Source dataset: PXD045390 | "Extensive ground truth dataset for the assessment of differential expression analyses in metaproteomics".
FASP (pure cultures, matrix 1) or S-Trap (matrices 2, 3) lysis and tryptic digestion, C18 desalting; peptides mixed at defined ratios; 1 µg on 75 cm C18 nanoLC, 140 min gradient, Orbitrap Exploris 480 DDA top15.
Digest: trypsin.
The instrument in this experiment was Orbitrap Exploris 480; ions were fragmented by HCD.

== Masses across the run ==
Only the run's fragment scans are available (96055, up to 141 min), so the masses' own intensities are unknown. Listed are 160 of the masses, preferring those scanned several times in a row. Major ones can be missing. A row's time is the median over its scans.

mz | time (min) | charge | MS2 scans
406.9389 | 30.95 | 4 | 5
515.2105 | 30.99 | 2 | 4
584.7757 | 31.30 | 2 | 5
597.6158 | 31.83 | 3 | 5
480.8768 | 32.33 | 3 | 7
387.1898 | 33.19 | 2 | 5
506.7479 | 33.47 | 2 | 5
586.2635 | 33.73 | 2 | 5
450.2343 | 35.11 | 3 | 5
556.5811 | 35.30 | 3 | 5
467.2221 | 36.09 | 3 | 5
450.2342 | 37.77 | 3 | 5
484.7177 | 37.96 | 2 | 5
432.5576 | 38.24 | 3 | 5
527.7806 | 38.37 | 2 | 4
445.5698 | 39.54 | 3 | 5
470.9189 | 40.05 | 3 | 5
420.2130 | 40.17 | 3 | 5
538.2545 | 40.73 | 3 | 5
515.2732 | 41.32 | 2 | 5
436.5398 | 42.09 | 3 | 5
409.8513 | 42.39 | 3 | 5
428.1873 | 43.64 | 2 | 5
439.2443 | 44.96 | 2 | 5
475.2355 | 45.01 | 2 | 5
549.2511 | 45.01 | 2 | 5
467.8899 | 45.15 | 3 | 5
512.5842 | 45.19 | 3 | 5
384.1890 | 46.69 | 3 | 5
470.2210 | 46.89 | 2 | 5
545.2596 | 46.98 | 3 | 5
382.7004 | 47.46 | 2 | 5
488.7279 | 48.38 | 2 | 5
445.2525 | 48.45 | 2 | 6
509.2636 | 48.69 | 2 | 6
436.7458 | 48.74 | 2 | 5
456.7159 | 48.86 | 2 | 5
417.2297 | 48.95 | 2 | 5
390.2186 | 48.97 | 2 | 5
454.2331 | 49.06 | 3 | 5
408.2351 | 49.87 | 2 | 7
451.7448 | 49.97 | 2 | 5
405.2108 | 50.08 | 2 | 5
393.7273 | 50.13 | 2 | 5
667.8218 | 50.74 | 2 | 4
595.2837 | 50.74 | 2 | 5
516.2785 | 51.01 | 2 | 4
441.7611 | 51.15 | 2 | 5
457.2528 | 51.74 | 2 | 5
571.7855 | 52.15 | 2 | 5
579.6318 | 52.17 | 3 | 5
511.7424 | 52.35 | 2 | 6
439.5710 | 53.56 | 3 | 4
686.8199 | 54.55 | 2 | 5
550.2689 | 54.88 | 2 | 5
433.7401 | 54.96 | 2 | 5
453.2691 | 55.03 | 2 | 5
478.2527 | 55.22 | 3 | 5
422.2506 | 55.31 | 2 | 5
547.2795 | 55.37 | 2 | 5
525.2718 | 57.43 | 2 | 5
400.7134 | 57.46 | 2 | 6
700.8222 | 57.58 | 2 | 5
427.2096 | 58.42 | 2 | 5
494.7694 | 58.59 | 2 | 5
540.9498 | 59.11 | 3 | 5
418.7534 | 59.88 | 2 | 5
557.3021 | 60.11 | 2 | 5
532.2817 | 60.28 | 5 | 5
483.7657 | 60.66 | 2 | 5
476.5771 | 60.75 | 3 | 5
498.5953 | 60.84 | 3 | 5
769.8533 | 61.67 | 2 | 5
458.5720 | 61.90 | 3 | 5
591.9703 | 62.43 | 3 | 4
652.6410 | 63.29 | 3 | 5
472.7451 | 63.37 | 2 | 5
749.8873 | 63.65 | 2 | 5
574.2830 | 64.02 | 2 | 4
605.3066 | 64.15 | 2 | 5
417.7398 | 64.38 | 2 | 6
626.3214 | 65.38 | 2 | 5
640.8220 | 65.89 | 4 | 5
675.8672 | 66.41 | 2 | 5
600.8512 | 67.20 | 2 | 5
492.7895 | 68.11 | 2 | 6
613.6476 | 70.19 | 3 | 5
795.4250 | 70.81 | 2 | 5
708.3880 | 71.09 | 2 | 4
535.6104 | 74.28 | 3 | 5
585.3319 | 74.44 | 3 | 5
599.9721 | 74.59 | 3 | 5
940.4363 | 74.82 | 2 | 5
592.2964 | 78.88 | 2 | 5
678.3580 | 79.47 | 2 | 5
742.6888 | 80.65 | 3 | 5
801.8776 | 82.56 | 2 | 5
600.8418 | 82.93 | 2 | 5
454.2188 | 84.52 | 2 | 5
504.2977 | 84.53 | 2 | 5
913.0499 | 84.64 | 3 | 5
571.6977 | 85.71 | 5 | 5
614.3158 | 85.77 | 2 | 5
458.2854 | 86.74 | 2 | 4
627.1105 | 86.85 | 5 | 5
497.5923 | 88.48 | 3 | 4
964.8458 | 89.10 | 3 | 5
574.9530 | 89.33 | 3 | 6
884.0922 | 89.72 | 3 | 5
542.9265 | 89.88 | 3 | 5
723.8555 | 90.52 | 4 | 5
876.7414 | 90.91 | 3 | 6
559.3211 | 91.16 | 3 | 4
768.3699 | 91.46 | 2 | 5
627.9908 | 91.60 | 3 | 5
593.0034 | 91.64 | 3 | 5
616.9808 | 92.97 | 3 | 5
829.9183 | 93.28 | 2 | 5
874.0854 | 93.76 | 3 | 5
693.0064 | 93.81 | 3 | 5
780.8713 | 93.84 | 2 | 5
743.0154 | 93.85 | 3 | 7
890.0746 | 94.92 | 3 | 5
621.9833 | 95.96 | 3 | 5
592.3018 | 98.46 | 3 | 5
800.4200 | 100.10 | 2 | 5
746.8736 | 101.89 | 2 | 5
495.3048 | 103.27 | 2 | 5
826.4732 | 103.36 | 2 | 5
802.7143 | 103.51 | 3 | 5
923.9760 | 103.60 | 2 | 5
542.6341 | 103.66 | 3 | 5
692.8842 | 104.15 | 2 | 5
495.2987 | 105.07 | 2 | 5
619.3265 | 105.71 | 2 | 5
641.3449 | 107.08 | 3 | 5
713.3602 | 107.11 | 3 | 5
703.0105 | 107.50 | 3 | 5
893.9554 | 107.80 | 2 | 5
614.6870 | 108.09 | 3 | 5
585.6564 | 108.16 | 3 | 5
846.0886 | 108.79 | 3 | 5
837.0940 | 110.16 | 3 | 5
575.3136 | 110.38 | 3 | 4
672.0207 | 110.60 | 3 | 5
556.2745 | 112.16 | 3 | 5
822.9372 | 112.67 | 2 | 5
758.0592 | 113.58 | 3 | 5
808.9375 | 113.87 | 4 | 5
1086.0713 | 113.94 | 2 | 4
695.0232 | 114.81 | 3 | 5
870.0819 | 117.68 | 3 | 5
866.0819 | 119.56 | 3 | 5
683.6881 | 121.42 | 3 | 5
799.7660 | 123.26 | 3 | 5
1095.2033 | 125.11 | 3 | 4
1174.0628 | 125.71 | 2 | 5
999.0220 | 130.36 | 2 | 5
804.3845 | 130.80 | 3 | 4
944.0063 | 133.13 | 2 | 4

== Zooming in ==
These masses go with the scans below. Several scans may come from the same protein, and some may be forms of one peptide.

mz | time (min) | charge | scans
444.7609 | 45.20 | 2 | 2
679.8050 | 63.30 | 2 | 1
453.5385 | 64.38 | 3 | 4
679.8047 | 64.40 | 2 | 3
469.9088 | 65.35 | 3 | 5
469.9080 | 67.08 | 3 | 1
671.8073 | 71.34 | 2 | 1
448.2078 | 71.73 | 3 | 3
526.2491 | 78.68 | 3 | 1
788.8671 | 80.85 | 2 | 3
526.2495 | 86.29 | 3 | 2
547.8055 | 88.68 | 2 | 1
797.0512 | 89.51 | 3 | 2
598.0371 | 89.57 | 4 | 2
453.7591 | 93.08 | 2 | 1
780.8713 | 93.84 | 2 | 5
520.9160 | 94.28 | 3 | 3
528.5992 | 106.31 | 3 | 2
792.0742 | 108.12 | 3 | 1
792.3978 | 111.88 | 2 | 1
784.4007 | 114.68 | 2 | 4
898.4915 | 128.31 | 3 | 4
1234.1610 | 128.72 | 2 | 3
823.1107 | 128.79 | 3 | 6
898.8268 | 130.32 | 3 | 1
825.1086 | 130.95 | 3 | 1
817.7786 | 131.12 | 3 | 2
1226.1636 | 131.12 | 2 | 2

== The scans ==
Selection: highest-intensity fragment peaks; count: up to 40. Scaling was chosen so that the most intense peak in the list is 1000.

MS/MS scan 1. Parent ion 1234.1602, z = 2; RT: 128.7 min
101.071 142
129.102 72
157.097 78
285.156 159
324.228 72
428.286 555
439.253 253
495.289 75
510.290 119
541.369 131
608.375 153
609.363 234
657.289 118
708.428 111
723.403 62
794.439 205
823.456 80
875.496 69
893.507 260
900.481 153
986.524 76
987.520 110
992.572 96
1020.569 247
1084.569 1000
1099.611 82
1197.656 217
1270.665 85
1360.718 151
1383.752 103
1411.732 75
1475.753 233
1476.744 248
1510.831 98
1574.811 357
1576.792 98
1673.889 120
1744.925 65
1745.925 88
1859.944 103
Matched peaks: [(428.286, "y4"), (541.369, "y5 +I"), (900.481, "y8 +PM[+15.9949]D"), (987.520, "y9 +S"), (1084.569, "y10 +P"), (1197.656, "y11 +L"), (1360.718, "y12 +Y"), (1475.753, "y13 +D"), (1574.811, "y14 +V"), (1673.889, "y15 +V"), (1744.925, "y16 +A"), (1859.944, "y17 +D"), (157.097, "b2 +GV"), (285.156, "b3 +Q"), (495.289, "b5 +PL"), (608.375, "b6 +L"), (723.403, "b7 +D"), (794.439, "b8 +A"), (893.507, "b9 +V"), (992.572, "b10 +V"), (1270.665, "b12 +DY"), (1383.752, "b13 +L"), (1020.569, "y10-CH4SO"), (875.496, "b9-H2O"), (129.102, "a2"), (324.228, "internal PLL"), (439.253, "internal PLLD"), (510.290, "internal PLLDA"), (609.363, "internal PLLDAV"), (657.289, "internal PSPM[+15.9949]DI"), (101.071, "imm(Q)"), (1476.744, "y13 13C"), (1745.925, "y16 13C")]
Ranking:
1) GVQPLLDAVVDYLPSPM[+15.9949]DIPAIK	very strong, 99%
From: Elongation factor G (fusA, Q1MIE4, Rhizobium johnstonii)

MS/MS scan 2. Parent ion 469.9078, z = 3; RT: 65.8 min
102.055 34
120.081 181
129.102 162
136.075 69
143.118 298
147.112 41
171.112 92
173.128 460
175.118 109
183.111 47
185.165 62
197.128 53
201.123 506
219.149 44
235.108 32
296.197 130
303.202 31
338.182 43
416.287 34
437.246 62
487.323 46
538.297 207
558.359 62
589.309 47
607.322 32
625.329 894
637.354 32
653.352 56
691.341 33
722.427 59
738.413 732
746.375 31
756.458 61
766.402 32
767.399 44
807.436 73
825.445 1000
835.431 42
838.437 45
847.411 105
Matched peaks: [(175.118, "y1 +R"), (746.375, "y6"), (847.411, "y7 +T"), (171.112, "b2 +GI"), (143.118, "a2"), (102.055, "imm(E)"), (120.081, "imm(F)")]
Ranking:
1) GIDFKTEAEIER	strong, 90%
From: Elongation factor G (fusA, Q1MIE4, Rhizobium johnstonii)
Probably mixed in: ISISTVYR, charge 2, m/z 469.77; its peaks: b2 201.123, y2 338.182, y4 538.297, y5 625.329, y6 738.413, y7 825.445

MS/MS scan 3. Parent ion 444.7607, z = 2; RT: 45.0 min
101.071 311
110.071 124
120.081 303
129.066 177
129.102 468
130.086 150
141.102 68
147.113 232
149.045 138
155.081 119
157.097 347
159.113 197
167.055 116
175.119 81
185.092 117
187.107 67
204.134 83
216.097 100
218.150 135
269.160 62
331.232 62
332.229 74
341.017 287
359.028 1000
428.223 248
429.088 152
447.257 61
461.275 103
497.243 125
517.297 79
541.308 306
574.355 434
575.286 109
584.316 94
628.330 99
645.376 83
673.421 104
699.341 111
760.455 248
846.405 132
Matched peaks: [(147.113, "y1 +K"), (461.275, "y4 +NTV"), (574.355, "y5 +I"), (673.421, "y6 +V"), (760.455, "y7 +S"), (129.066, "b2 +GA"), (216.097, "b3 +S"), (129.102, "y1-H2O"), (130.086, "y1-NH3"), (101.071, "a2")]
Ranking:
1) GASVINTVK	very strong, 99%
From: Elongation factor G (fusA, Q1MIE4, Rhizobium johnstonii)
Probably mixed in: SPGVFFDHDKGK, charge 3, m/z 445.22; its peaks: b2 185.092, y2 204.134, y3 332.229, y4 447.257, y5 584.316, y6 699.341, y7 846.405

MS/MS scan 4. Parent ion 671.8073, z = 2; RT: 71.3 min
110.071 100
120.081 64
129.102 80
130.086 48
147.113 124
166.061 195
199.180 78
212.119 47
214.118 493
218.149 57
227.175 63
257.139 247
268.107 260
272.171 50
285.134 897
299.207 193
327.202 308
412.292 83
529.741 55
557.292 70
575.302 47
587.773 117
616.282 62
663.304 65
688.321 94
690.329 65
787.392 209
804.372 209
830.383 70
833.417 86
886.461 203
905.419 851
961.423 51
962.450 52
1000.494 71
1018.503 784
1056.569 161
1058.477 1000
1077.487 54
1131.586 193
Matched peaks: [(147.113, "y1 +K"), (830.383, "y7"), (961.423, "y8 +M"), (1058.477, "y9 +P"), (529.741, "y9(2+)"), (285.134, "b2 +FH"), (129.102, "y1-H2O"), (130.086, "y1-NH3"), (257.139, "a2"), (110.071, "imm(H)"), (120.081, "imm(F)")]
Ranking:
1) FHPMFC[+57.0215]GTAFK	strong, 90%
From: Elongation factor G (fusA, Q1MIE4, Rhizobium johnstonii)

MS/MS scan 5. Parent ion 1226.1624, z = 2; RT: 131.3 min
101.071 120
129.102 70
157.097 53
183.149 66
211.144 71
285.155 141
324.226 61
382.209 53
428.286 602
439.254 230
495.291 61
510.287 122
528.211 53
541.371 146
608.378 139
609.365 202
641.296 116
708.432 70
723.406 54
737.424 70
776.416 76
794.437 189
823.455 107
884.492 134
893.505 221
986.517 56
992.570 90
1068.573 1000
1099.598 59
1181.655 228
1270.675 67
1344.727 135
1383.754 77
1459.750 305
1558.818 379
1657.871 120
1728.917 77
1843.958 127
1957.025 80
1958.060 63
Against scan 1, the neutral mass is about 16.00 Da lighter. Shared peaks include scan 1's b7, b8, b9, b10, b12, b13, y4 and y5. Moved by the same mass: scan 1's y8 to 884.492, y10 to 1068.573, y11 to 1181.655, y12 to 1344.727, y13 to 1459.750.
Matched peaks: [(428.286, "y4"), (541.371, "y5 +I"), (884.492, "y8 +PMD"), (1068.573, "y10 +PS"), (1181.655, "y11 +L"), (1344.727, "y12 +Y"), (1459.750, "y13 +D"), (1558.818, "y14 +V"), (1657.871, "y15 +V"), (1728.917, "y16 +A"), (1843.958, "y17 +D"), (1957.025, "y18 +L"), (157.097, "b2 +GV"), (285.155, "b3 +Q"), (382.209, "b4 +P"), (495.291, "b5 +L"), (608.378, "b6 +L"), (723.406, "b7 +D"), (794.437, "b8 +A"), (893.505, "b9 +V"), (992.570, "b10 +V"), (1270.675, "b12 +DY"), (1383.754, "b13 +L"), (776.416, "b8-H2O"), (129.102, "a2"), (183.149, "internal PL-CO"), (211.144, "internal PL"), (324.226, "internal PLL"), (439.254, "internal PLLD"), (528.211, "internal PSPMD"), (641.296, "internal PSPMDI"), (101.071, "imm(Q)")]
Ranking:
1) GVQPLLDAVVDYLPSPMDIPAIK	very strong, 99%
From: Elongation factor G (fusA, Q1MIE4, Rhizobium johnstonii)

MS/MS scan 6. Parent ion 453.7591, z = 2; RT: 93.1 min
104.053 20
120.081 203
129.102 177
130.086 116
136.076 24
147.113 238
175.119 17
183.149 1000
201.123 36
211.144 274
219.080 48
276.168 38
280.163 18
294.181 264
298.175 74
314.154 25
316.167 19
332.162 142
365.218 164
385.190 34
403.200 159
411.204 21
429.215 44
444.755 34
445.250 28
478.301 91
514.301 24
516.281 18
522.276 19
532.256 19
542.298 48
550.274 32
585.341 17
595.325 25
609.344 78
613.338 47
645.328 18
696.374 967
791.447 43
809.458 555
Matched peaks: [(147.113, "y1 +K"), (294.181, "y2 +F"), (365.218, "y3 +A"), (478.301, "y4 +L"), (609.344, "y5 +M"), (696.374, "y6 +S"), (809.458, "y7 +L"), (211.144, "b2 +PL"), (298.175, "b3 +S"), (429.215, "b4 +M"), (542.298, "b5 +L"), (613.338, "b6 +A"), (129.102, "y1-H2O"), (130.086, "y1-NH3"), (276.168, "y2-H2O"), (791.447, "y7-H2O"), (280.163, "b3-H2O"), (411.204, "b4-H2O"), (595.325, "b6-H2O"), (183.149, "a2"), (514.301, "a5"), (585.341, "a6"), (444.755, "parent-H2O(2+)"), (445.250, "parent-NH3(2+)"), (201.123, "internal LS"), (219.080, "internal SM"), (314.154, "internal LSM-H2O"), (316.167, "internal MLA"), (332.162, "internal LSM"), (403.200, "internal SMLA"), (104.053, "imm(M)"), (120.081, "imm(F)")]
Ranking:
1) PLSMLAFK	very strong, 99%
From: Elongation factor G (fusA, Q1MIE4, Rhizobium johnstonii)

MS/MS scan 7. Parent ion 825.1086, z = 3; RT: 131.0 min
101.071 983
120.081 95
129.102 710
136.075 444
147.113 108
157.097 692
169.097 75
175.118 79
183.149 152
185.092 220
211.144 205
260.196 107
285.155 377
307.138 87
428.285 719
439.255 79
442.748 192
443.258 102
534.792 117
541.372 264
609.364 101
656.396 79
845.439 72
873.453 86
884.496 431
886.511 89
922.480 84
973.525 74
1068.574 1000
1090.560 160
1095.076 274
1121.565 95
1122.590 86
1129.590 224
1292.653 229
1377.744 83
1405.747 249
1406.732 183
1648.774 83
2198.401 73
Against scan 5, this peptide measures about 21.99 Da heavier. The peaks in common include scan 5's b2, b3, y4, y5, y8 and y10. Shifted by that mass: scan 5's b12 to 1292.653, b13 to 1405.747.
Matched peaks: [(147.113, "y1 +K"), (260.196, "y2 +I"), (428.285, "y4 +PA"), (541.372, "y5 +I"), (656.396, "y6 +D"), (884.496, "y8 +PM"), (442.748, "y8(2+)"), (1068.574, "y10 +PS"), (534.792, "y10(2+)"), (1095.076, "y20(2+)"), (157.097, "b2 +GV"), (285.155, "b3 +Q"), (1129.590, "b11"), (1292.653, "b12 +Y"), (1405.747, "b13 +L"), (129.102, "a2"), (1377.744, "a13"), (169.097, "internal PA"), (183.149, "internal PL-CO"), (185.092, "internal PS"), (211.144, "internal PL"), (101.071, "imm(Q)"), (136.075, "imm(Y)")]
Ranking:
1) GVQPLLDAVVDYLPSPMDIPAIK plus a sodium ion in place of a proton (+21.982 Da), site not determined	strong, 90%
From: Elongation factor G (fusA, Q1MIE4, Rhizobium johnstonii)

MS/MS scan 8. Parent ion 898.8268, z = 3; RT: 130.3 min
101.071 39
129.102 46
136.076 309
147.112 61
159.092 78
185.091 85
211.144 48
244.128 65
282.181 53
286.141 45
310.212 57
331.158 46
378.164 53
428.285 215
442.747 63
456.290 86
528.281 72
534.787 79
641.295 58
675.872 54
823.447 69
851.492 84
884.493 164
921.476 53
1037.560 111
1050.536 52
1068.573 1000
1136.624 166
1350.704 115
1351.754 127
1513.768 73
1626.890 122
Against scan 5, this peptide measures about 243.15 Da heavier. Recurring here: that scan's y4, y8 and y10. Shifted by that mass: that scan's b13 to 1626.890 (b15 here).
Matched peaks: [(147.112, "y1 +K"), (428.285, "y4 +PAI"), (884.493, "y8"), (442.747, "y8(2+)"), (1068.573, "y10 +PS"), (534.787, "y10(2+)"), (244.128, "b2 +N[+0.9840]K"), (528.281, "b5 +GVQ"), (851.492, "b8 +PLL"), (1037.560, "b10 +DA"), (1136.624, "b11 +V"), (1350.704, "b13 +VD"), (675.872, "b13(2+)"), (1513.768, "b14 +Y"), (1626.890, "b15 +L"), (129.102, "y1-H2O"), (185.091, "internal PS"), (211.144, "internal PL"), (282.181, "internal IPA"), (286.141, "internal DAV"), (378.164, "internal VDY"), (641.295, "internal PSPMDI"), (101.071, "imm(Q)"), (136.076, "imm(Y)")]
Ranking:
1) N[+0.9840]KGVQPLLDAVVDYLPSPMDIPAIK	strong, 90%
From: Elongation factor G (fusA, Q1MIE4, Rhizobium johnstonii)

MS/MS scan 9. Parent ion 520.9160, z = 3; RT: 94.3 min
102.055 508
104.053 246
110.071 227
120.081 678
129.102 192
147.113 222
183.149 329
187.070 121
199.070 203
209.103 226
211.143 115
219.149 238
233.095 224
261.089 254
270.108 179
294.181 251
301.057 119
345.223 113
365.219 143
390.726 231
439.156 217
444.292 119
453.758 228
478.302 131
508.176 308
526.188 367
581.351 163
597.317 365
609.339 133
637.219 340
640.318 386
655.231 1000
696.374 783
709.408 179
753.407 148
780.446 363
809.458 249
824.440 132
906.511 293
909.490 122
Relative to scan 6, the neutral mass is about 654.22 Da heavier. Shared peaks include scan 6's y1, y2, y3, y4, y5, y6 and y7.
Matched peaks: [(147.113, "y1 +K"), (294.181, "y2 +F"), (365.219, "y3 +A"), (478.302, "y4 +L"), (609.339, "y5 +M"), (696.374, "y6 +S"), (809.458, "y7 +L"), (906.511, "y8 +P"), (453.758, "y8(2+)"), (209.103, "b2 +HA"), (439.156, "b4 +DD"), (526.188, "b5 +S"), (655.231, "b6 +E"), (129.102, "y1-H2O"), (508.176, "b5-H2O"), (637.219, "b6-H2O"), (183.149, "internal PL-CO"), (187.070, "internal AD"), (211.143, "internal PL"), (102.055, "imm(E)"), (104.053, "imm(M)"), (110.071, "imm(H)"), (120.081, "imm(F)")]
Ranking:
1) HADDSEPLSMLAFK	very strong, 99%
From: Elongation factor G (fusA, Q1MIE4, Rhizobium johnstonii)

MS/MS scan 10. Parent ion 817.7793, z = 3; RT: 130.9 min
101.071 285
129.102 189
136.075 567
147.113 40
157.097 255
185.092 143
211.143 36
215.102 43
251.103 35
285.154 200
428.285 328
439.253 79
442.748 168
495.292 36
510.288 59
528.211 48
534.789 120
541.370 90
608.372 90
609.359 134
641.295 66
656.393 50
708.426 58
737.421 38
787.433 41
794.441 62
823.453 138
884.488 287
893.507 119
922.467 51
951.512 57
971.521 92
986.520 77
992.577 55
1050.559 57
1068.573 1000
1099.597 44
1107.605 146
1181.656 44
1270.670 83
The same neutral mass as scan 5, in a different charge state and at about the same time. The peaks in common include scan 5's b9, b10, b12, y4, y5, y8, y10 and y11.
Matched peaks: [(147.113, "y1 +K"), (428.285, "y4 +PAI"), (541.370, "y5 +I"), (656.393, "y6 +D"), (787.433, "y7 +M"), (884.488, "y8 +P"), (442.748, "y8(2+)"), (971.521, "y9 +S"), (1068.573, "y10 +P"), (534.789, "y10(2+)"), (1181.656, "y11 +L"), (922.467, "y17(2+)"), (157.097, "b2 +GV"), (285.154, "b3 +Q"), (495.292, "b5 +PL"), (608.372, "b6 +L"), (794.441, "b8 +DA"), (893.507, "b9 +V"), (992.577, "b10 +V"), (1107.605, "b11 +D"), (1270.670, "b12 +Y"), (1050.559, "y10-H2O"), (129.102, "a2"), (185.092, "internal PS"), (211.143, "internal PL"), (215.102, "internal VD"), (439.253, "internal PLLD"), (510.288, "internal PLLDA"), (528.211, "internal PSPMD"), (609.359, "internal PLLDAV"), (641.295, "internal PSPMDI"), (101.071, "imm(Q)"), (136.075, "imm(Y)")]
Ranking:
1) GVQPLLDAVVDYLPSPMDIPAIK	very strong, 99%
From: Elongation factor G (fusA, Q1MIE4, Rhizobium johnstonii)

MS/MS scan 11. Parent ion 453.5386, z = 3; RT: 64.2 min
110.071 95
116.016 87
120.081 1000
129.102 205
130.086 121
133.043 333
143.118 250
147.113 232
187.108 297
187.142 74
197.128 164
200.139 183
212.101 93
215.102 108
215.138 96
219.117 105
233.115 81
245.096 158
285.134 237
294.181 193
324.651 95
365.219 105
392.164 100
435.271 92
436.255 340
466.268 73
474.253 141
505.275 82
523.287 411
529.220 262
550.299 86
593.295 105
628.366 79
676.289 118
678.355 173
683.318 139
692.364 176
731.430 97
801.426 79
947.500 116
Matched peaks: [(147.113, "y1 +K"), (294.181, "y2 +F"), (365.219, "y3 +A"), (466.268, "y4 +T"), (523.287, "y5 +G"), (683.318, "y6 +C[+57.0215]"), (285.134, "b2 +FH"), (529.220, "b4 +PM[+15.9949]"), (676.289, "b5 +F"), (129.102, "y1-H2O"), (130.086, "y1-NH3"), (505.275, "y5-H2O"), (245.096, "internal PM[+15.9949]"), (392.164, "internal PM[+15.9949]F"), (110.071, "imm(H)"), (120.081, "imm(F)"), (133.043, "imm(C(cam))")]
Ranking:
1) FHPM[+15.9949]FC[+57.0215]GTAFK	very strong, 99%
From: Elongation factor G (fusA, Q1MIE4, Rhizobium johnstonii)

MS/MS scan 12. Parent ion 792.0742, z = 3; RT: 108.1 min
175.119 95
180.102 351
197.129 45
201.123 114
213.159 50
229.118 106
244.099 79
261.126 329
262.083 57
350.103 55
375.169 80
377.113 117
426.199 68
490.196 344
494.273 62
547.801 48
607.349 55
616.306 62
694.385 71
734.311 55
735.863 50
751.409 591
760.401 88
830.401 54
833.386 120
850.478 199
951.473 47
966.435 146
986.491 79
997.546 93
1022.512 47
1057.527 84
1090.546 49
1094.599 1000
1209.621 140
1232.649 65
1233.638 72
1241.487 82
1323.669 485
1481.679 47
Matched peaks: [(175.119, "y1 +R"), (494.273, "y4 +TFA"), (694.385, "y6 +SL"), (751.409, "y7 +G"), (850.478, "y8 +V"), (997.546, "y9 +F"), (1094.599, "y10 +P"), (547.801, "y10(2+)"), (1209.621, "y11 +D"), (1323.669, "y12 +N"), (201.123, "b2 +LS"), (261.126, "internal M[+15.9949]L")]
Ranking:
1) LSM[+15.9949]LAFKIMNDPFVGSLTFAR	weak, 45%
2) LSMLAFKIM[+15.9949]NDPFVGSLTFAR	weak, 40%
Localization is not certain.
From: Elongation factor G (fusA, Q1MIE4, Rhizobium johnstonii)

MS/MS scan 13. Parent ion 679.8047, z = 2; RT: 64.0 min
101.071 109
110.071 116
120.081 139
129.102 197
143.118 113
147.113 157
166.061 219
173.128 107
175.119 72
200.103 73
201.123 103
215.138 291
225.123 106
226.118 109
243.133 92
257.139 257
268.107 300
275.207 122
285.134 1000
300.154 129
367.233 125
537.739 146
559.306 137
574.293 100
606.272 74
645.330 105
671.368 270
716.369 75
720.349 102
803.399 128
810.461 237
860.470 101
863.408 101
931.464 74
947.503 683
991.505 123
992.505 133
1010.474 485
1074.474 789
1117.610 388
Against scan 4, this peptide measures about 15.99 Da heavier. Shared peaks include that scan's b2 and y1. Moved by the same mass, divided by the ion's charge: scan 4's y9 to 1074.474, y9(2+) to 537.739.
Matched peaks: [(147.113, "y1 +K"), (1074.474, "y9"), (537.739, "y9(2+)"), (606.272, "y10(2+) +H"), (285.134, "b2 +FH"), (129.102, "y1-H2O"), (1010.474, "y9-CH4SO"), (257.139, "a2"), (110.071, "imm(H)"), (120.081, "imm(F)")]
Ranking:
1) FHPM[+15.9949]FC[+57.0215]GTAFK	strong, 90%
From: Elongation factor G (fusA, Q1MIE4, Rhizobium johnstonii)
Probably mixed in: ELGISEDEVIKK, charge 2, m/z 680.37; its peaks: b2 243.133, y2 275.207, b3 300.154, y7 860.470, y8 947.503, y10 1117.610

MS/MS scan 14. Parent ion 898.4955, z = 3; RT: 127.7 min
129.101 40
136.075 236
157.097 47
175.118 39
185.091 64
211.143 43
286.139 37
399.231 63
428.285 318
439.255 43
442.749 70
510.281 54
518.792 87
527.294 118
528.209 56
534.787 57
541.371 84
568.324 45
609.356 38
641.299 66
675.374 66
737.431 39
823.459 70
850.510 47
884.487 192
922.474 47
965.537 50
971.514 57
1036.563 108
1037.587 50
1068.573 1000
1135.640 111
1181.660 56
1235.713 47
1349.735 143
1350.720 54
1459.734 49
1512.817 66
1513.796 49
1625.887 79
Compared with scan 8, the neutral mass is about 0.99 Da lighter. Shared peaks include that scan's y4, y8, y8(2+), y10 and y10(2+). Shifted by that mass: that scan's b5 to 527.294, b8 to 850.510, b10 to 1036.563, b11 to 1135.640, b13 to 1349.735.
Matched peaks: [(428.285, "y4"), (541.371, "y5 +I"), (884.487, "y8 +PMD"), (442.749, "y8(2+)"), (971.514, "y9 +S"), (1068.573, "y10 +P"), (534.787, "y10(2+)"), (1181.660, "y11 +L"), (1459.734, "y13 +DY"), (922.474, "y17(2+)"), (399.231, "b4"), (527.294, "b5 +Q"), (737.431, "b7 +PL"), (850.510, "b8 +L"), (965.537, "b9 +D"), (1036.563, "b10 +A"), (518.792, "b10(2+)"), (1135.640, "b11 +V"), (568.324, "b11(2+)"), (1349.735, "b13 +VD"), (675.374, "b13(2+)"), (1512.817, "b14 +Y"), (1625.887, "b15 +L"), (129.101, "y1-H2O"), (510.281, "b10-NH3(2+)"), (609.356, "b12-NH3(2+)"), (157.097, "internal GV"), (185.091, "internal PS"), (211.143, "internal PL"), (286.139, "internal DAV"), (439.255, "internal PLLD"), (528.209, "internal PSPMD"), (136.075, "imm(Y)")]
Ranking:
1) NKGVQPLLDAVVDYLPSPMDIPAIK	very strong, 99%
From: Elongation factor G (fusA, Q1MIE4, Rhizobium johnstonii)

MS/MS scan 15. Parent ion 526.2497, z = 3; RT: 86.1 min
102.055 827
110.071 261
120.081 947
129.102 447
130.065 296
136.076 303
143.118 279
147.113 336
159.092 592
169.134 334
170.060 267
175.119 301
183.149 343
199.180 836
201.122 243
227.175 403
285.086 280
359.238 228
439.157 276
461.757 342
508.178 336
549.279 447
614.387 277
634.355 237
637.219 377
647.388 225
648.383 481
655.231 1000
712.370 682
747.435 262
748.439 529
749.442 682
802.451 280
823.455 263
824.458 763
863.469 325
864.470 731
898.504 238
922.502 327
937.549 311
Relative to scan 9, this peptide measures about 16.00 Da heavier. Shared peaks include scan 9's b4, b6 and y1. Shifted by that mass, divided by the ion's charge: scan 9's y6 to 712.370, y8 to 922.502, y8(2+) to 461.757.
Matched peaks: [(147.113, "y1 +K"), (712.370, "y6"), (922.502, "y8 +PL"), (461.757, "y8(2+)"), (439.157, "b4"), (655.231, "b6 +SE"), (129.102, "y1-H2O"), (508.178, "b5-H2O"), (637.219, "b6-H2O"), (102.055, "imm(E)"), (110.071, "imm(H)"), (120.081, "imm(F)")]
Ranking:
1) HADDSEPLSM[+15.9949]LAFK	strong, 90%
From: Elongation factor G (fusA, Q1MIE4, Rhizobium johnstonii)

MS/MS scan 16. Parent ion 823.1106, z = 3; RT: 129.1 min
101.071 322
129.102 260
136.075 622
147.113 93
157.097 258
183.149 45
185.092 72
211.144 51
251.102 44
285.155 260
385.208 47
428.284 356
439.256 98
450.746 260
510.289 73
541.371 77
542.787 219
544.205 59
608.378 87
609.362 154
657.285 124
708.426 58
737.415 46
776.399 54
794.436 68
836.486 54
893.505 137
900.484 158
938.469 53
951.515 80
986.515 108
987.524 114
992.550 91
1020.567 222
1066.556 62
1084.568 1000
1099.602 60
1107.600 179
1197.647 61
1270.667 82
The same neutral mass as scan 1, at another charge and at about the same time. Shared peaks include that scan's b9, b12, y4, y5, y8, y9, y10 and y11.
Matched peaks: [(147.113, "y1 +K"), (428.284, "y4 +PAI"), (541.371, "y5 +I"), (900.484, "y8 +PM[+15.9949]D"), (450.746, "y8(2+)"), (987.524, "y9 +S"), (1084.568, "y10 +P"), (542.787, "y10(2+)"), (1197.647, "y11 +L"), (157.097, "b2 +GV"), (285.155, "b3 +Q"), (608.378, "b6 +PLL"), (794.436, "b8 +DA"), (893.505, "b9 +V"), (1107.600, "b11 +VD"), (1270.667, "b12 +Y"), (836.486, "y8-CH4SO"), (1020.567, "y10-CH4SO"), (1066.556, "y10-H2O"), (129.102, "a2"), (183.149, "internal PL-CO"), (185.092, "internal PS"), (211.144, "internal PL"), (385.208, "internal DAVV"), (439.256, "internal PLLD"), (510.289, "internal PLLDA"), (544.205, "internal PSPM[+15.9949]D"), (609.362, "internal PLLDAV"), (657.285, "internal PSPM[+15.9949]DI"), (101.071, "imm(Q)"), (136.075, "imm(Y)")]
Ranking:
1) GVQPLLDAVVDYLPSPM[+15.9949]DIPAIK	very strong, 99%
From: Elongation factor G (fusA, Q1MIE4, Rhizobium johnstonii)

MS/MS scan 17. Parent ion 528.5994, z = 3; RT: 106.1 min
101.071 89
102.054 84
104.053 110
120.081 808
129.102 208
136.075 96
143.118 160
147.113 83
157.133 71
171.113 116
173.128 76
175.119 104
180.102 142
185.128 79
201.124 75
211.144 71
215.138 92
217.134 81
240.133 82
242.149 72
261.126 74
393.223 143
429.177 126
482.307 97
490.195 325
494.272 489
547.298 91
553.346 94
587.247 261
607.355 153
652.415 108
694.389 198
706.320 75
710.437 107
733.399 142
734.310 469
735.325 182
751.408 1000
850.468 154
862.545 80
Matched peaks: [(175.119, "y1 +R"), (393.223, "y3 +FA"), (494.272, "y4 +T"), (607.355, "y5 +L"), (694.389, "y6 +S"), (751.408, "y7 +G"), (261.126, "b2 +IM[+15.9949]"), (490.195, "b4 +ND"), (587.247, "b5 +P"), (734.310, "b6 +F"), (733.399, "y7-H2O"), (706.320, "a6"), (173.128, "internal SL-CO"), (201.124, "internal SL"), (215.138, "internal LT"), (104.053, "imm(M)"), (120.081, "imm(F)")]
Ranking:
1) IM[+15.9949]NDPFVGSLTFAR	very strong, 99%
From: Elongation factor G (fusA, Q1MIE4, Rhizobium johnstonii)
Probably mixed in: LAVAAAPEPLVAPLPR, charge 3, m/z 528.99; its peaks: b2 185.128, y4 482.307, y5 553.346, y6 652.415, y8 862.545

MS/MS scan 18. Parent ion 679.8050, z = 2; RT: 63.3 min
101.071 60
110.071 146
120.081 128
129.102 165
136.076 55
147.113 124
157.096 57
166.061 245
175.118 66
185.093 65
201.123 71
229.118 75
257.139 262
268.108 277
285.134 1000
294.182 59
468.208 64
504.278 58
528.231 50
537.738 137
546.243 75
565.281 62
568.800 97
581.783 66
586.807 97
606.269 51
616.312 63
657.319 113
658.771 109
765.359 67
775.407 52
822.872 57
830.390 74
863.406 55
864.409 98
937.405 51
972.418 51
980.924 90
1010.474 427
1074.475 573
The same precursor as scan 13. Shared peaks include that scan's b2, y1, y9, y9(2+) and y10(2+).
Matched peaks: [(147.113, "y1 +K"), (294.182, "y2 +F"), (830.390, "y7"), (1074.475, "y9 +PM[+15.9949]"), (537.738, "y9(2+)"), (606.269, "y10(2+) +H"), (285.134, "b2 +FH"), (129.102, "y1-H2O"), (1010.474, "y9-CH4SO"), (257.139, "a2"), (110.071, "imm(H)"), (120.081, "imm(F)")]
Ranking:
1) FHPM[+15.9949]FC[+57.0215]GTAFK	very strong, 99%
From: Elongation factor G (fusA, Q1MIE4, Rhizobium johnstonii)

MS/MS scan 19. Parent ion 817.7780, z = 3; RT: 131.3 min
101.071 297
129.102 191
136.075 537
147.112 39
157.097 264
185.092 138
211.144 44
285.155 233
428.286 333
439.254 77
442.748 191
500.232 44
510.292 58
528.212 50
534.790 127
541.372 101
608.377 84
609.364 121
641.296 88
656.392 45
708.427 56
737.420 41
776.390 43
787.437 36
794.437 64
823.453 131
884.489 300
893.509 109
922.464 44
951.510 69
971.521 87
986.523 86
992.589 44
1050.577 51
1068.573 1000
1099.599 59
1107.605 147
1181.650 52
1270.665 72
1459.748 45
The same neutral mass as scan 5, in a different charge state and at about the same time. Recurring here: that scan's b9, b12, y4, y5, y8, y10, y11 and y13.
Matched peaks: [(147.112, "y1 +K"), (428.286, "y4 +PAI"), (541.372, "y5 +I"), (656.392, "y6 +D"), (787.437, "y7 +M"), (884.489, "y8 +P"), (442.748, "y8(2+)"), (971.521, "y9 +S"), (1068.573, "y10 +P"), (534.790, "y10(2+)"), (1181.650, "y11 +L"), (1459.748, "y13 +DY"), (157.097, "b2 +GV"), (285.155, "b3 +Q"), (608.377, "b6 +PLL"), (794.437, "b8 +DA"), (893.509, "b9 +V"), (1107.605, "b11 +VD"), (1270.665, "b12 +Y"), (129.102, "a2"), (185.092, "internal PS"), (211.144, "internal PL"), (439.254, "internal PLLD"), (510.292, "internal PLLDA"), (528.212, "internal PSPMD"), (609.364, "internal PLLDAV"), (641.296, "internal PSPMDI"), (101.071, "imm(Q)"), (136.075, "imm(Y)")]
Ranking:
1) GVQPLLDAVVDYLPSPMDIPAIK	very strong, 99%
From: Elongation factor G (fusA, Q1MIE4, Rhizobium johnstonii)

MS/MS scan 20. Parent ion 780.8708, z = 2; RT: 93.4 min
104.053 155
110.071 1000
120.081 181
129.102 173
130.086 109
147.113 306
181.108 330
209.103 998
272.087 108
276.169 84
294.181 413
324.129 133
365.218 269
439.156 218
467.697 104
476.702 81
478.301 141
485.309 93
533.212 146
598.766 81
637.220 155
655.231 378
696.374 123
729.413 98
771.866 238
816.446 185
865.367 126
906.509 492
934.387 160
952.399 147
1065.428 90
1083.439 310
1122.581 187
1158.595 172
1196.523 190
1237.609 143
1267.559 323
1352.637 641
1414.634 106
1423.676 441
The same neutral mass as scan 9, at another charge. The peaks in common include that scan's b4, b6, y1, y2, y3, y4, y6 and y8.
Matched peaks: [(147.113, "y1 +K"), (294.181, "y2 +F"), (365.218, "y3 +A"), (478.301, "y4 +L"), (696.374, "y6 +SM"), (906.509, "y8 +PL"), (1122.581, "y10 +SE"), (1237.609, "y11 +D"), (1352.637, "y12 +D"), (1423.676, "y13 +A"), (209.103, "b2 +HA"), (324.129, "b3 +D"), (439.156, "b4 +D"), (655.231, "b6 +SE"), (865.367, "b8 +PL"), (952.399, "b9 +S"), (476.702, "b9(2+)"), (1083.439, "b10 +M"), (1196.523, "b11 +L"), (598.766, "b11(2+)"), (1267.559, "b12 +A"), (1414.634, "b13 +F"), (129.102, "y1-H2O"), (130.086, "y1-NH3"), (276.169, "y2-H2O"), (637.220, "b6-H2O"), (934.387, "b9-H2O"), (467.697, "b9-H2O(2+)"), (1065.428, "b10-H2O"), (181.108, "a2"), (771.866, "parent-H2O(2+)"), (104.053, "imm(M)"), (110.071, "imm(H)"), (120.081, "imm(F)")]
Ranking:
1) HADDSEPLSMLAFK	very strong, 99%
From: Elongation factor G (fusA, Q1MIE4, Rhizobium johnstonii)

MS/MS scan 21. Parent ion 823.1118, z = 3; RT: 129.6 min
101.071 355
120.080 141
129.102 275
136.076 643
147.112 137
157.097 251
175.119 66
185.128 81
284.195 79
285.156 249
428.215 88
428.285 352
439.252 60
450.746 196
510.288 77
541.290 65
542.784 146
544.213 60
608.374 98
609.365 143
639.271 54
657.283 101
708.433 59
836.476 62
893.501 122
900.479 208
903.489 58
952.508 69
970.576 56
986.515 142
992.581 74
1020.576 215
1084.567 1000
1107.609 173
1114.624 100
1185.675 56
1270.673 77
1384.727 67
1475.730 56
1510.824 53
Same precursor as scan 16 and at about the same time. Recurring here: that scan's b11, b12, y1, y4, y8, y8(2+), y10 and y10(2+).
Matched peaks: [(147.112, "y1 +K"), (428.285, "y4 +PAI"), (900.479, "y8"), (450.746, "y8(2+)"), (1084.567, "y10 +PS"), (542.784, "y10(2+)"), (1475.730, "y13 +DYL"), (157.097, "b2 +GV"), (285.156, "b3 +Q"), (608.374, "b6 +PLL"), (893.501, "b9 +DAV"), (992.581, "b10 +V"), (1107.609, "b11 +D"), (1270.673, "b12 +Y"), (1020.576, "y10-CH4SO"), (129.102, "a2"), (185.128, "internal AI"), (439.252, "internal PLLD"), (510.288, "internal PLLDA"), (101.071, "imm(Q)"), (136.076, "imm(Y)")]
Ranking:
1) GVQPLLDAVVDYLPSPM[+15.9949]DIPAIK	very strong, 99%
From: Elongation factor G (fusA, Q1MIE4, Rhizobium johnstonii)

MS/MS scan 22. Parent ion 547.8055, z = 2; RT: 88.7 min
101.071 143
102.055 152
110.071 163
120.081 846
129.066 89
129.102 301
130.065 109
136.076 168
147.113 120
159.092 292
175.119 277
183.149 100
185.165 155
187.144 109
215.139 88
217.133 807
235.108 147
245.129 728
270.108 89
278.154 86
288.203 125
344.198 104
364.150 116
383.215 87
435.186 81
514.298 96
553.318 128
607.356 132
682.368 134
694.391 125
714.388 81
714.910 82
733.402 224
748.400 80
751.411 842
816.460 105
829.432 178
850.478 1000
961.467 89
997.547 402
Against scan 17, this peptide measures about 489.18 Da lighter. Shared peaks include that scan's y1, y5, y6 and y7. Shifted by that mass: that scan's b6 to 245.129 (b2 here).
Matched peaks: [(175.119, "y1 +R"), (607.356, "y5"), (694.391, "y6 +S"), (751.411, "y7 +G"), (850.478, "y8 +V"), (997.547, "y9 +F"), (245.129, "b2 +PF"), (344.198, "b3 +V"), (733.402, "y7-H2O"), (217.133, "a2"), (187.144, "internal LT-CO"), (215.139, "internal LT"), (120.081, "imm(F)")]
Ranking:
1) PFVGSLTFAR	very strong, 99%
From: Elongation factor G (fusA, Q1MIE4, Rhizobium johnstonii)

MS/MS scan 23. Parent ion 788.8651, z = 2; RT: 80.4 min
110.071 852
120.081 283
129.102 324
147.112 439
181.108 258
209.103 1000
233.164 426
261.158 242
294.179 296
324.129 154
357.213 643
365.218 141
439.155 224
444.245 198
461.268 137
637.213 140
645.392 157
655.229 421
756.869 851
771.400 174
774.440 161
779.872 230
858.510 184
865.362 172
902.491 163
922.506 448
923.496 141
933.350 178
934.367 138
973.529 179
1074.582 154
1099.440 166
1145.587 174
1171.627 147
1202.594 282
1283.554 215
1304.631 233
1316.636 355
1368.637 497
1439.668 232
The same neutral mass as scan 15, in a different charge state, but 6 min earlier. The peaks in common include that scan's b4, b6, y1 and y8.
Matched peaks: [(147.112, "y1 +K"), (294.179, "y2 +F"), (365.218, "y3 +A"), (922.506, "y8"), (1368.637, "y12"), (1439.668, "y13 +A"), (209.103, "b2 +HA"), (324.129, "b3 +D"), (439.155, "b4 +D"), (655.229, "b6 +SE"), (865.362, "b8 +PL"), (1099.440, "b10 +SM[+15.9949]"), (1283.554, "b12 +LA"), (129.102, "y1-H2O"), (858.510, "y8-CH4SO"), (1074.582, "y10-CH4SO"), (1304.631, "y12-CH4SO"), (637.213, "b6-H2O"), (181.108, "a2"), (756.869, "parent-CH4SO(2+)"), (110.071, "imm(H)"), (120.081, "imm(F)")]
Ranking:
1) HADDSEPLSM[+15.9949]LAFK	very strong, 99%
From: Elongation factor G (fusA, Q1MIE4, Rhizobium johnstonii)
Probably mixed in: IFNGGDAQEALTAAAK, charge 2, m/z 788.90; its peaks: b2 261.158, y5 461.268, y7 645.392, y9 902.491, y10 973.529, y13 1202.594, y14 1316.636

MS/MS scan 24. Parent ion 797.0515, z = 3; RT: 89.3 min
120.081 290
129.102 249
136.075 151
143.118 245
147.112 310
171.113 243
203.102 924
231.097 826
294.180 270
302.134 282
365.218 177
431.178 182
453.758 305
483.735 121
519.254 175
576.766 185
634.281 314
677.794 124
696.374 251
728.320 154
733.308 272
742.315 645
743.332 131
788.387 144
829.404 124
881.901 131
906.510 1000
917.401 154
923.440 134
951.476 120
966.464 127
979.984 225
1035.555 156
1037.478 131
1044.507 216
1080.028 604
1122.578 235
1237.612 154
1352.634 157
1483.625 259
Compared with scan 20, the neutral mass is about 828.41 Da heavier. The peaks in common include scan 20's y1, y2, y3, y6, y8, y10, y11 and y12. Shifted by that mass: that scan's b6 to 1483.625 (b13 here).
Matched peaks: [(147.112, "y1 +K"), (294.180, "y2 +F"), (365.218, "y3 +A"), (696.374, "y6 +SML"), (906.510, "y8 +PL"), (453.758, "y8(2+)"), (1035.555, "y9 +E"), (1122.578, "y10 +S"), (1237.612, "y11 +D"), (1352.634, "y12 +D"), (923.440, "y16(2+)"), (979.984, "y17(2+) +I"), (1044.507, "y18(2+) +E"), (1080.028, "y19(2+) +A"), (231.097, "b2 +TE"), (302.134, "b3 +A"), (431.178, "b4 +E"), (829.404, "b7 +IER"), (966.464, "b8 +H"), (483.735, "b8(2+)"), (519.254, "b9(2+) +A"), (576.766, "b10(2+) +D"), (634.281, "b11(2+) +D"), (677.794, "b12(2+) +S"), (1483.625, "b13 +E"), (742.315, "b13(2+)"), (129.102, "y1-H2O"), (733.308, "b13-H2O(2+)"), (881.901, "b16-H2O(2+)"), (203.102, "a2"), (120.081, "imm(F)")]
Ranking:
1) TEAEIERHADDSEPLSMLAFK	very strong, 99%
From: Elongation factor G (fusA, Q1MIE4, Rhizobium johnstonii)

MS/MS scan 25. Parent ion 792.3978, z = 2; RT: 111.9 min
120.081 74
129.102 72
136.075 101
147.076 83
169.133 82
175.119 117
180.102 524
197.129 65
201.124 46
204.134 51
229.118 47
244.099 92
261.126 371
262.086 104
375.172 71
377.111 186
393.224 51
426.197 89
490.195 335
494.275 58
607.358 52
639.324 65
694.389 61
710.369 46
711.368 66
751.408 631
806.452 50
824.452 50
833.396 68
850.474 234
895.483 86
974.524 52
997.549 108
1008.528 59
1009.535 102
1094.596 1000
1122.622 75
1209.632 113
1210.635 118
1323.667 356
The same neutral mass as scan 17, at another charge, but 6 min later. Shared peaks include scan 17's b2, b4, y1, y3, y4, y5, y6 and y7.
Matched peaks: [(175.119, "y1 +R"), (393.224, "y3 +FA"), (494.275, "y4 +T"), (607.358, "y5 +L"), (694.389, "y6 +S"), (751.408, "y7 +G"), (850.474, "y8 +V"), (997.549, "y9 +F"), (1094.596, "y10 +P"), (1209.632, "y11 +D"), (1323.667, "y12 +N"), (261.126, "b2 +IM[+15.9949]"), (375.172, "b3 +N"), (490.195, "b4 +D"), (833.396, "b7 +PFV"), (197.129, "b2-CH4SO"), (426.197, "b4-CH4SO"), (201.124, "internal SL"), (262.086, "internal M[+15.9949]N"), (377.111, "internal M[+15.9949]ND"), (120.081, "imm(F)"), (1210.635, "y11 13C")]
Ranking:
1) IM[+15.9949]NDPFVGSLTFAR	very strong, 99%
From: Elongation factor G (fusA, Q1MIE4, Rhizobium johnstonii)

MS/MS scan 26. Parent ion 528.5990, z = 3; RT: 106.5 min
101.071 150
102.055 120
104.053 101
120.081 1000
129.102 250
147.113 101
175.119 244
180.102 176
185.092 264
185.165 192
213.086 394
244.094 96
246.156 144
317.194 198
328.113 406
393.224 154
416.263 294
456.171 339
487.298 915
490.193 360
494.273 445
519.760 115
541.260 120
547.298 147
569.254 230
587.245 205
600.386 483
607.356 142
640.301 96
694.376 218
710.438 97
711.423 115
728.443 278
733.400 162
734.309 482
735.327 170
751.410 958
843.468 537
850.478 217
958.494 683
The same precursor as scan 17 and at about the same time. The peaks in common include scan 17's b5, b6, y1, y3, y4, y5, y6 and y7.
Matched peaks: [(175.119, "y1 +R"), (246.156, "y2 +A"), (393.224, "y3 +F"), (494.273, "y4 +T"), (607.356, "y5 +L"), (694.376, "y6 +S"), (751.410, "y7 +G"), (850.478, "y8 +V"), (490.193, "b4"), (587.245, "b5 +P"), (734.309, "b6 +F"), (733.400, "y7-H2O"), (185.092, "internal DP-CO"), (213.086, "internal DP"), (104.053, "imm(M)"), (120.081, "imm(F)")]
Ranking:
1) IM[+15.9949]NDPFVGSLTFAR	very strong, 99%
From: Elongation factor G (fusA, Q1MIE4, Rhizobium johnstonii)

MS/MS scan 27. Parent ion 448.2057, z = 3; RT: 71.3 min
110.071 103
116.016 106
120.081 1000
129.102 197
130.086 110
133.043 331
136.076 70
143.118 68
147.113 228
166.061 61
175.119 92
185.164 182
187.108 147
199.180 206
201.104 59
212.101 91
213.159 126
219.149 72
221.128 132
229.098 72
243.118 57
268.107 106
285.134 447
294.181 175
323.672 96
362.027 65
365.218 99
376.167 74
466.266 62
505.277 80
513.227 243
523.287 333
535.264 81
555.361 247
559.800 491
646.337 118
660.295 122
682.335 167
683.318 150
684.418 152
Relative to scan 11, the neutral mass is about 16.00 Da lighter. Recurring here: scan 11's b2, y1, y2, y3, y4, y5 and y6. Shifted by that mass: that scan's b4 to 513.227, b5 to 660.295.
Matched peaks: [(147.113, "y1 +K"), (294.181, "y2 +F"), (365.218, "y3 +A"), (466.266, "y4 +T"), (523.287, "y5 +G"), (683.318, "y6 +C[+57.0215]"), (285.134, "b2 +FH"), (513.227, "b4 +PM"), (660.295, "b5 +F"), (129.102, "y1-H2O"), (130.086, "y1-NH3"), (505.277, "y5-H2O"), (376.167, "internal PMF"), (110.071, "imm(H)"), (120.081, "imm(F)"), (133.043, "imm(C(cam))")]
Ranking:
1) FHPMFC[+57.0215]GTAFK	very strong, 99%
From: Elongation factor G (fusA, Q1MIE4, Rhizobium johnstonii)

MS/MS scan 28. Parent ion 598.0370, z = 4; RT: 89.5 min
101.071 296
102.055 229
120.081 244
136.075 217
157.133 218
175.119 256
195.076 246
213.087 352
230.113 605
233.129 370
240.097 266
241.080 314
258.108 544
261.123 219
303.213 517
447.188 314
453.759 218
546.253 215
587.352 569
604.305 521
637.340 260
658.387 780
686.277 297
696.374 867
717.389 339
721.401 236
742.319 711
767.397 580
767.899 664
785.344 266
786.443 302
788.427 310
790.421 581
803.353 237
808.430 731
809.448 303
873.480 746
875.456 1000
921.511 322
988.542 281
The same neutral mass as scan 24, in a different charge state and at about the same time. The peaks in common include that scan's b13(2+), y6 and y8(2+).
Matched peaks: [(696.374, "y6"), (809.448, "y7 +L"), (453.759, "y8(2+) +P"), (742.319, "b13(2+)"), (213.087, "b2-H2O"), (102.055, "imm(E)"), (120.081, "imm(F)")]
Ranking:
1) TEAEIERHADDSEPLSMLAFK	weak, 60%
From: Elongation factor G (fusA, Q1MIE4, Rhizobium johnstonii), if the peptide is right
Probably mixed in: QEPYADVISAIDADKR, charge 3, m/z 597.64; its peaks: y1 175.119, b2 258.108, y2 303.213, y5 604.305, y6 717.389, y7 788.427, b7 803.353, y8 875.456, y9 988.542

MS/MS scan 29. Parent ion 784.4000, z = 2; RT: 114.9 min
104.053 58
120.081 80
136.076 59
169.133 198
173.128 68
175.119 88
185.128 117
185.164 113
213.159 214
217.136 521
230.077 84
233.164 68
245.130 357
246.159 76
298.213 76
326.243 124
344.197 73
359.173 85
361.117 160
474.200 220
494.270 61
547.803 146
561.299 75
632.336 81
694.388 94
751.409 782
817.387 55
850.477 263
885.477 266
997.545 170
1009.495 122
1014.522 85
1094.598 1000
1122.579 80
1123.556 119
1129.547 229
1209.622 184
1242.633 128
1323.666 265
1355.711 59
Compared with scan 26, the neutral mass is about 15.99 Da lighter. The peaks in common include that scan's y1, y2, y4, y6, y7 and y8. Shifted by that mass: scan 26's b4 to 474.200.
Matched peaks: [(175.119, "y1 +R"), (246.159, "y2 +A"), (494.270, "y4 +TF"), (694.388, "y6 +SL"), (751.409, "y7 +G"), (850.477, "y8 +V"), (997.545, "y9 +F"), (1094.598, "y10 +P"), (547.803, "y10(2+)"), (1209.622, "y11 +D"), (1323.666, "y12 +N"), (245.130, "b2 +IM"), (359.173, "b3 +N"), (474.200, "b4 +D"), (817.387, "b7 +PFV"), (217.136, "a2"), (230.077, "internal ND"), (344.197, "internal PFV"), (361.117, "internal MND"), (104.053, "imm(M)"), (120.081, "imm(F)")]
Ranking:
1) IMNDPFVGSLTFAR	very strong, 99%
From: Elongation factor G (fusA, Q1MIE4, Rhizobium johnstonii)

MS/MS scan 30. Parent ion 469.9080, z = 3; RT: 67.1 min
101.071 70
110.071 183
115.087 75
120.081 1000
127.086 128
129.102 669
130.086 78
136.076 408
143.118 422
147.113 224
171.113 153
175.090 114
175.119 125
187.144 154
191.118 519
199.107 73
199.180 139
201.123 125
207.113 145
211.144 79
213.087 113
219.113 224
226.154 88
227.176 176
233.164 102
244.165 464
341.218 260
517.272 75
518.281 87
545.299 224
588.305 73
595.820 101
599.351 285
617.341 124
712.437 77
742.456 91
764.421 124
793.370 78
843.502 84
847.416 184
The same precursor as scan 2. The peaks in common include scan 2's b2, y1 and y7.
Matched peaks: [(175.119, "y1 +R"), (847.416, "y7"), (171.113, "b2 +GI"), (143.118, "a2"), (120.081, "imm(F)")]
Ranking:
1) GIDFKTEAEIER	strong, 90%
From: Elongation factor G (fusA, Q1MIE4, Rhizobium johnstonii)

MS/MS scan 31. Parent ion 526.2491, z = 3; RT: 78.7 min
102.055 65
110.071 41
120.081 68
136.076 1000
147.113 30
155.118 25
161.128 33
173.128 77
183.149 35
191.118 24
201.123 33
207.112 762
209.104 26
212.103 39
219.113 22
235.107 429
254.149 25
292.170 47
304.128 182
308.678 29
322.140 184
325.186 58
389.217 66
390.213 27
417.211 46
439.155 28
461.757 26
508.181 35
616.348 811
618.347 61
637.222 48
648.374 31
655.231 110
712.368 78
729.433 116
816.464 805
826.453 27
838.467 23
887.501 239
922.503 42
The same precursor as scan 15, but 7 min earlier. Recurring here: scan 15's b4, b6, y1, y6, y8 and y8(2+).
Matched peaks: [(147.113, "y1 +K"), (712.368, "y6"), (922.503, "y8 +PL"), (461.757, "y8(2+)"), (209.104, "b2 +HA"), (439.155, "b4 +DD"), (655.231, "b6 +SE"), (648.374, "y6-CH4SO"), (508.181, "b5-H2O"), (637.222, "b6-H2O"), (102.055, "imm(E)"), (110.071, "imm(H)"), (120.081, "imm(F)")]
Ranking:
1) HADDSEPLSM[+15.9949]LAFK	strong, 90%
From: Elongation factor G (fusA, Q1MIE4, Rhizobium johnstonii)

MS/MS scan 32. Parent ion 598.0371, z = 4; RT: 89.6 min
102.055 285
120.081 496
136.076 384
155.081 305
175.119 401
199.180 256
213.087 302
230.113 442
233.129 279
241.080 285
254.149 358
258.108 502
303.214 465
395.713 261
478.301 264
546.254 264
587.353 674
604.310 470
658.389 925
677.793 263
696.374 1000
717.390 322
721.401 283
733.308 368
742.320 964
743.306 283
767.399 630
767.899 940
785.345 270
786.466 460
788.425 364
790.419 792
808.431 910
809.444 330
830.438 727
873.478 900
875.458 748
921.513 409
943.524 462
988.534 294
Same neutral mass as scan 24, at another charge and at about the same time. The peaks in common include scan 24's b12(2+), b13(2+) and y6.
Matched peaks: [(478.301, "y4"), (696.374, "y6 +SM"), (809.444, "y7 +L"), (677.793, "b12(2+)"), (742.320, "b13(2+) +E"), (213.087, "b2-H2O"), (733.308, "b13-H2O(2+)"), (102.055, "imm(E)"), (120.081, "imm(F)")]
Ranking:
1) TEAEIERHADDSEPLSMLAFK	strong, 90%
From: Elongation factor G (fusA, Q1MIE4, Rhizobium johnstonii)
Probably mixed in: QEPYADVISAIDADKR, charge 3, m/z 597.64; its peaks: y1 175.119, b2 258.108, y2 303.214, y6 717.390, y7 788.425, y8 875.458, y9 988.534

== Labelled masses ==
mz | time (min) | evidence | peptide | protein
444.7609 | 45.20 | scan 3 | GASVINTVK | fusA
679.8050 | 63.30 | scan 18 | FHPM[+15.9949]FC[+57.0215]GTAFK | fusA
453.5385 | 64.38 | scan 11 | FHPM[+15.9949]FC[+57.0215]GTAFK | fusA
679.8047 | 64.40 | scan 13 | FHPM[+15.9949]FC[+57.0215]GTAFK | fusA
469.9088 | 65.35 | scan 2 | GIDFKTEAEIER | fusA
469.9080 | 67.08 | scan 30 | GIDFKTEAEIER | fusA
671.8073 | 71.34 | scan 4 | FHPMFC[+57.0215]GTAFK | fusA
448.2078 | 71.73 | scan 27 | FHPMFC[+57.0215]GTAFK | fusA
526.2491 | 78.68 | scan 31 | HADDSEPLSM[+15.9949]LAFK | fusA
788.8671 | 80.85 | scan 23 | HADDSEPLSM[+15.9949]LAFK | fusA
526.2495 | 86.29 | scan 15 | HADDSEPLSM[+15.9949]LAFK | fusA
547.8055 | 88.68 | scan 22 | PFVGSLTFAR | fusA
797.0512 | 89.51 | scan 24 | TEAEIERHADDSEPLSMLAFK | fusA
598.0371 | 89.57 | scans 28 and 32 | TEAEIERHADDSEPLSMLAFK | fusA
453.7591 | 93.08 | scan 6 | PLSMLAFK | fusA
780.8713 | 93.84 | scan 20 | HADDSEPLSMLAFK | fusA
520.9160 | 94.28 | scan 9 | HADDSEPLSMLAFK | fusA
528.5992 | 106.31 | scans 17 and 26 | IM[+15.9949]NDPFVGSLTFAR | fusA
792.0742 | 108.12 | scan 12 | LSM[+15.9949]LAFKIMNDPFVGSLTFAR (site uncertain) | fusA
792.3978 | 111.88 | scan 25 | IM[+15.9949]NDPFVGSLTFAR | fusA
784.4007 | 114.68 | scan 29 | IMNDPFVGSLTFAR | fusA
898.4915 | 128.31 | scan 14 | NKGVQPLLDAVVDYLPSPMDIPAIK | fusA
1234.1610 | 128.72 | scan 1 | GVQPLLDAVVDYLPSPM[+15.9949]DIPAIK | fusA
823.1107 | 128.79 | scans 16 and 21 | GVQPLLDAVVDYLPSPM[+15.9949]DIPAIK | fusA
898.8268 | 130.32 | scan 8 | N[+0.9840]KGVQPLLDAVVDYLPSPMDIPAIK | fusA
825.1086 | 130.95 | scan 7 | GVQPLLDAVVDYLPSPMDIPAIK with a sodium ion in place of a proton (+21.982 Da) (unlocalised) | fusA
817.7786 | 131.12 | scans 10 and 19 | GVQPLLDAVVDYLPSPMDIPAIK | fusA
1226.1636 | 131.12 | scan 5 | GVQPLLDAVVDYLPSPMDIPAIK | fusA

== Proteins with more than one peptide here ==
- Scans 1, 2, 3, 4, 5, 6, 7, 8, 9, 10, 11, 12, 13, 14, 15, 16, 17, 18, 19, 20, 21, 22, 23, 24, 25, 26, 27, 29, 30, 31 and 32: 11 peptides of Elongation factor G (fusA, Q1MIE4, Rhizobium johnstonii). These scans cover residues 259-334 and 343-351 of its 699 residues. Scan 28 may belong here too.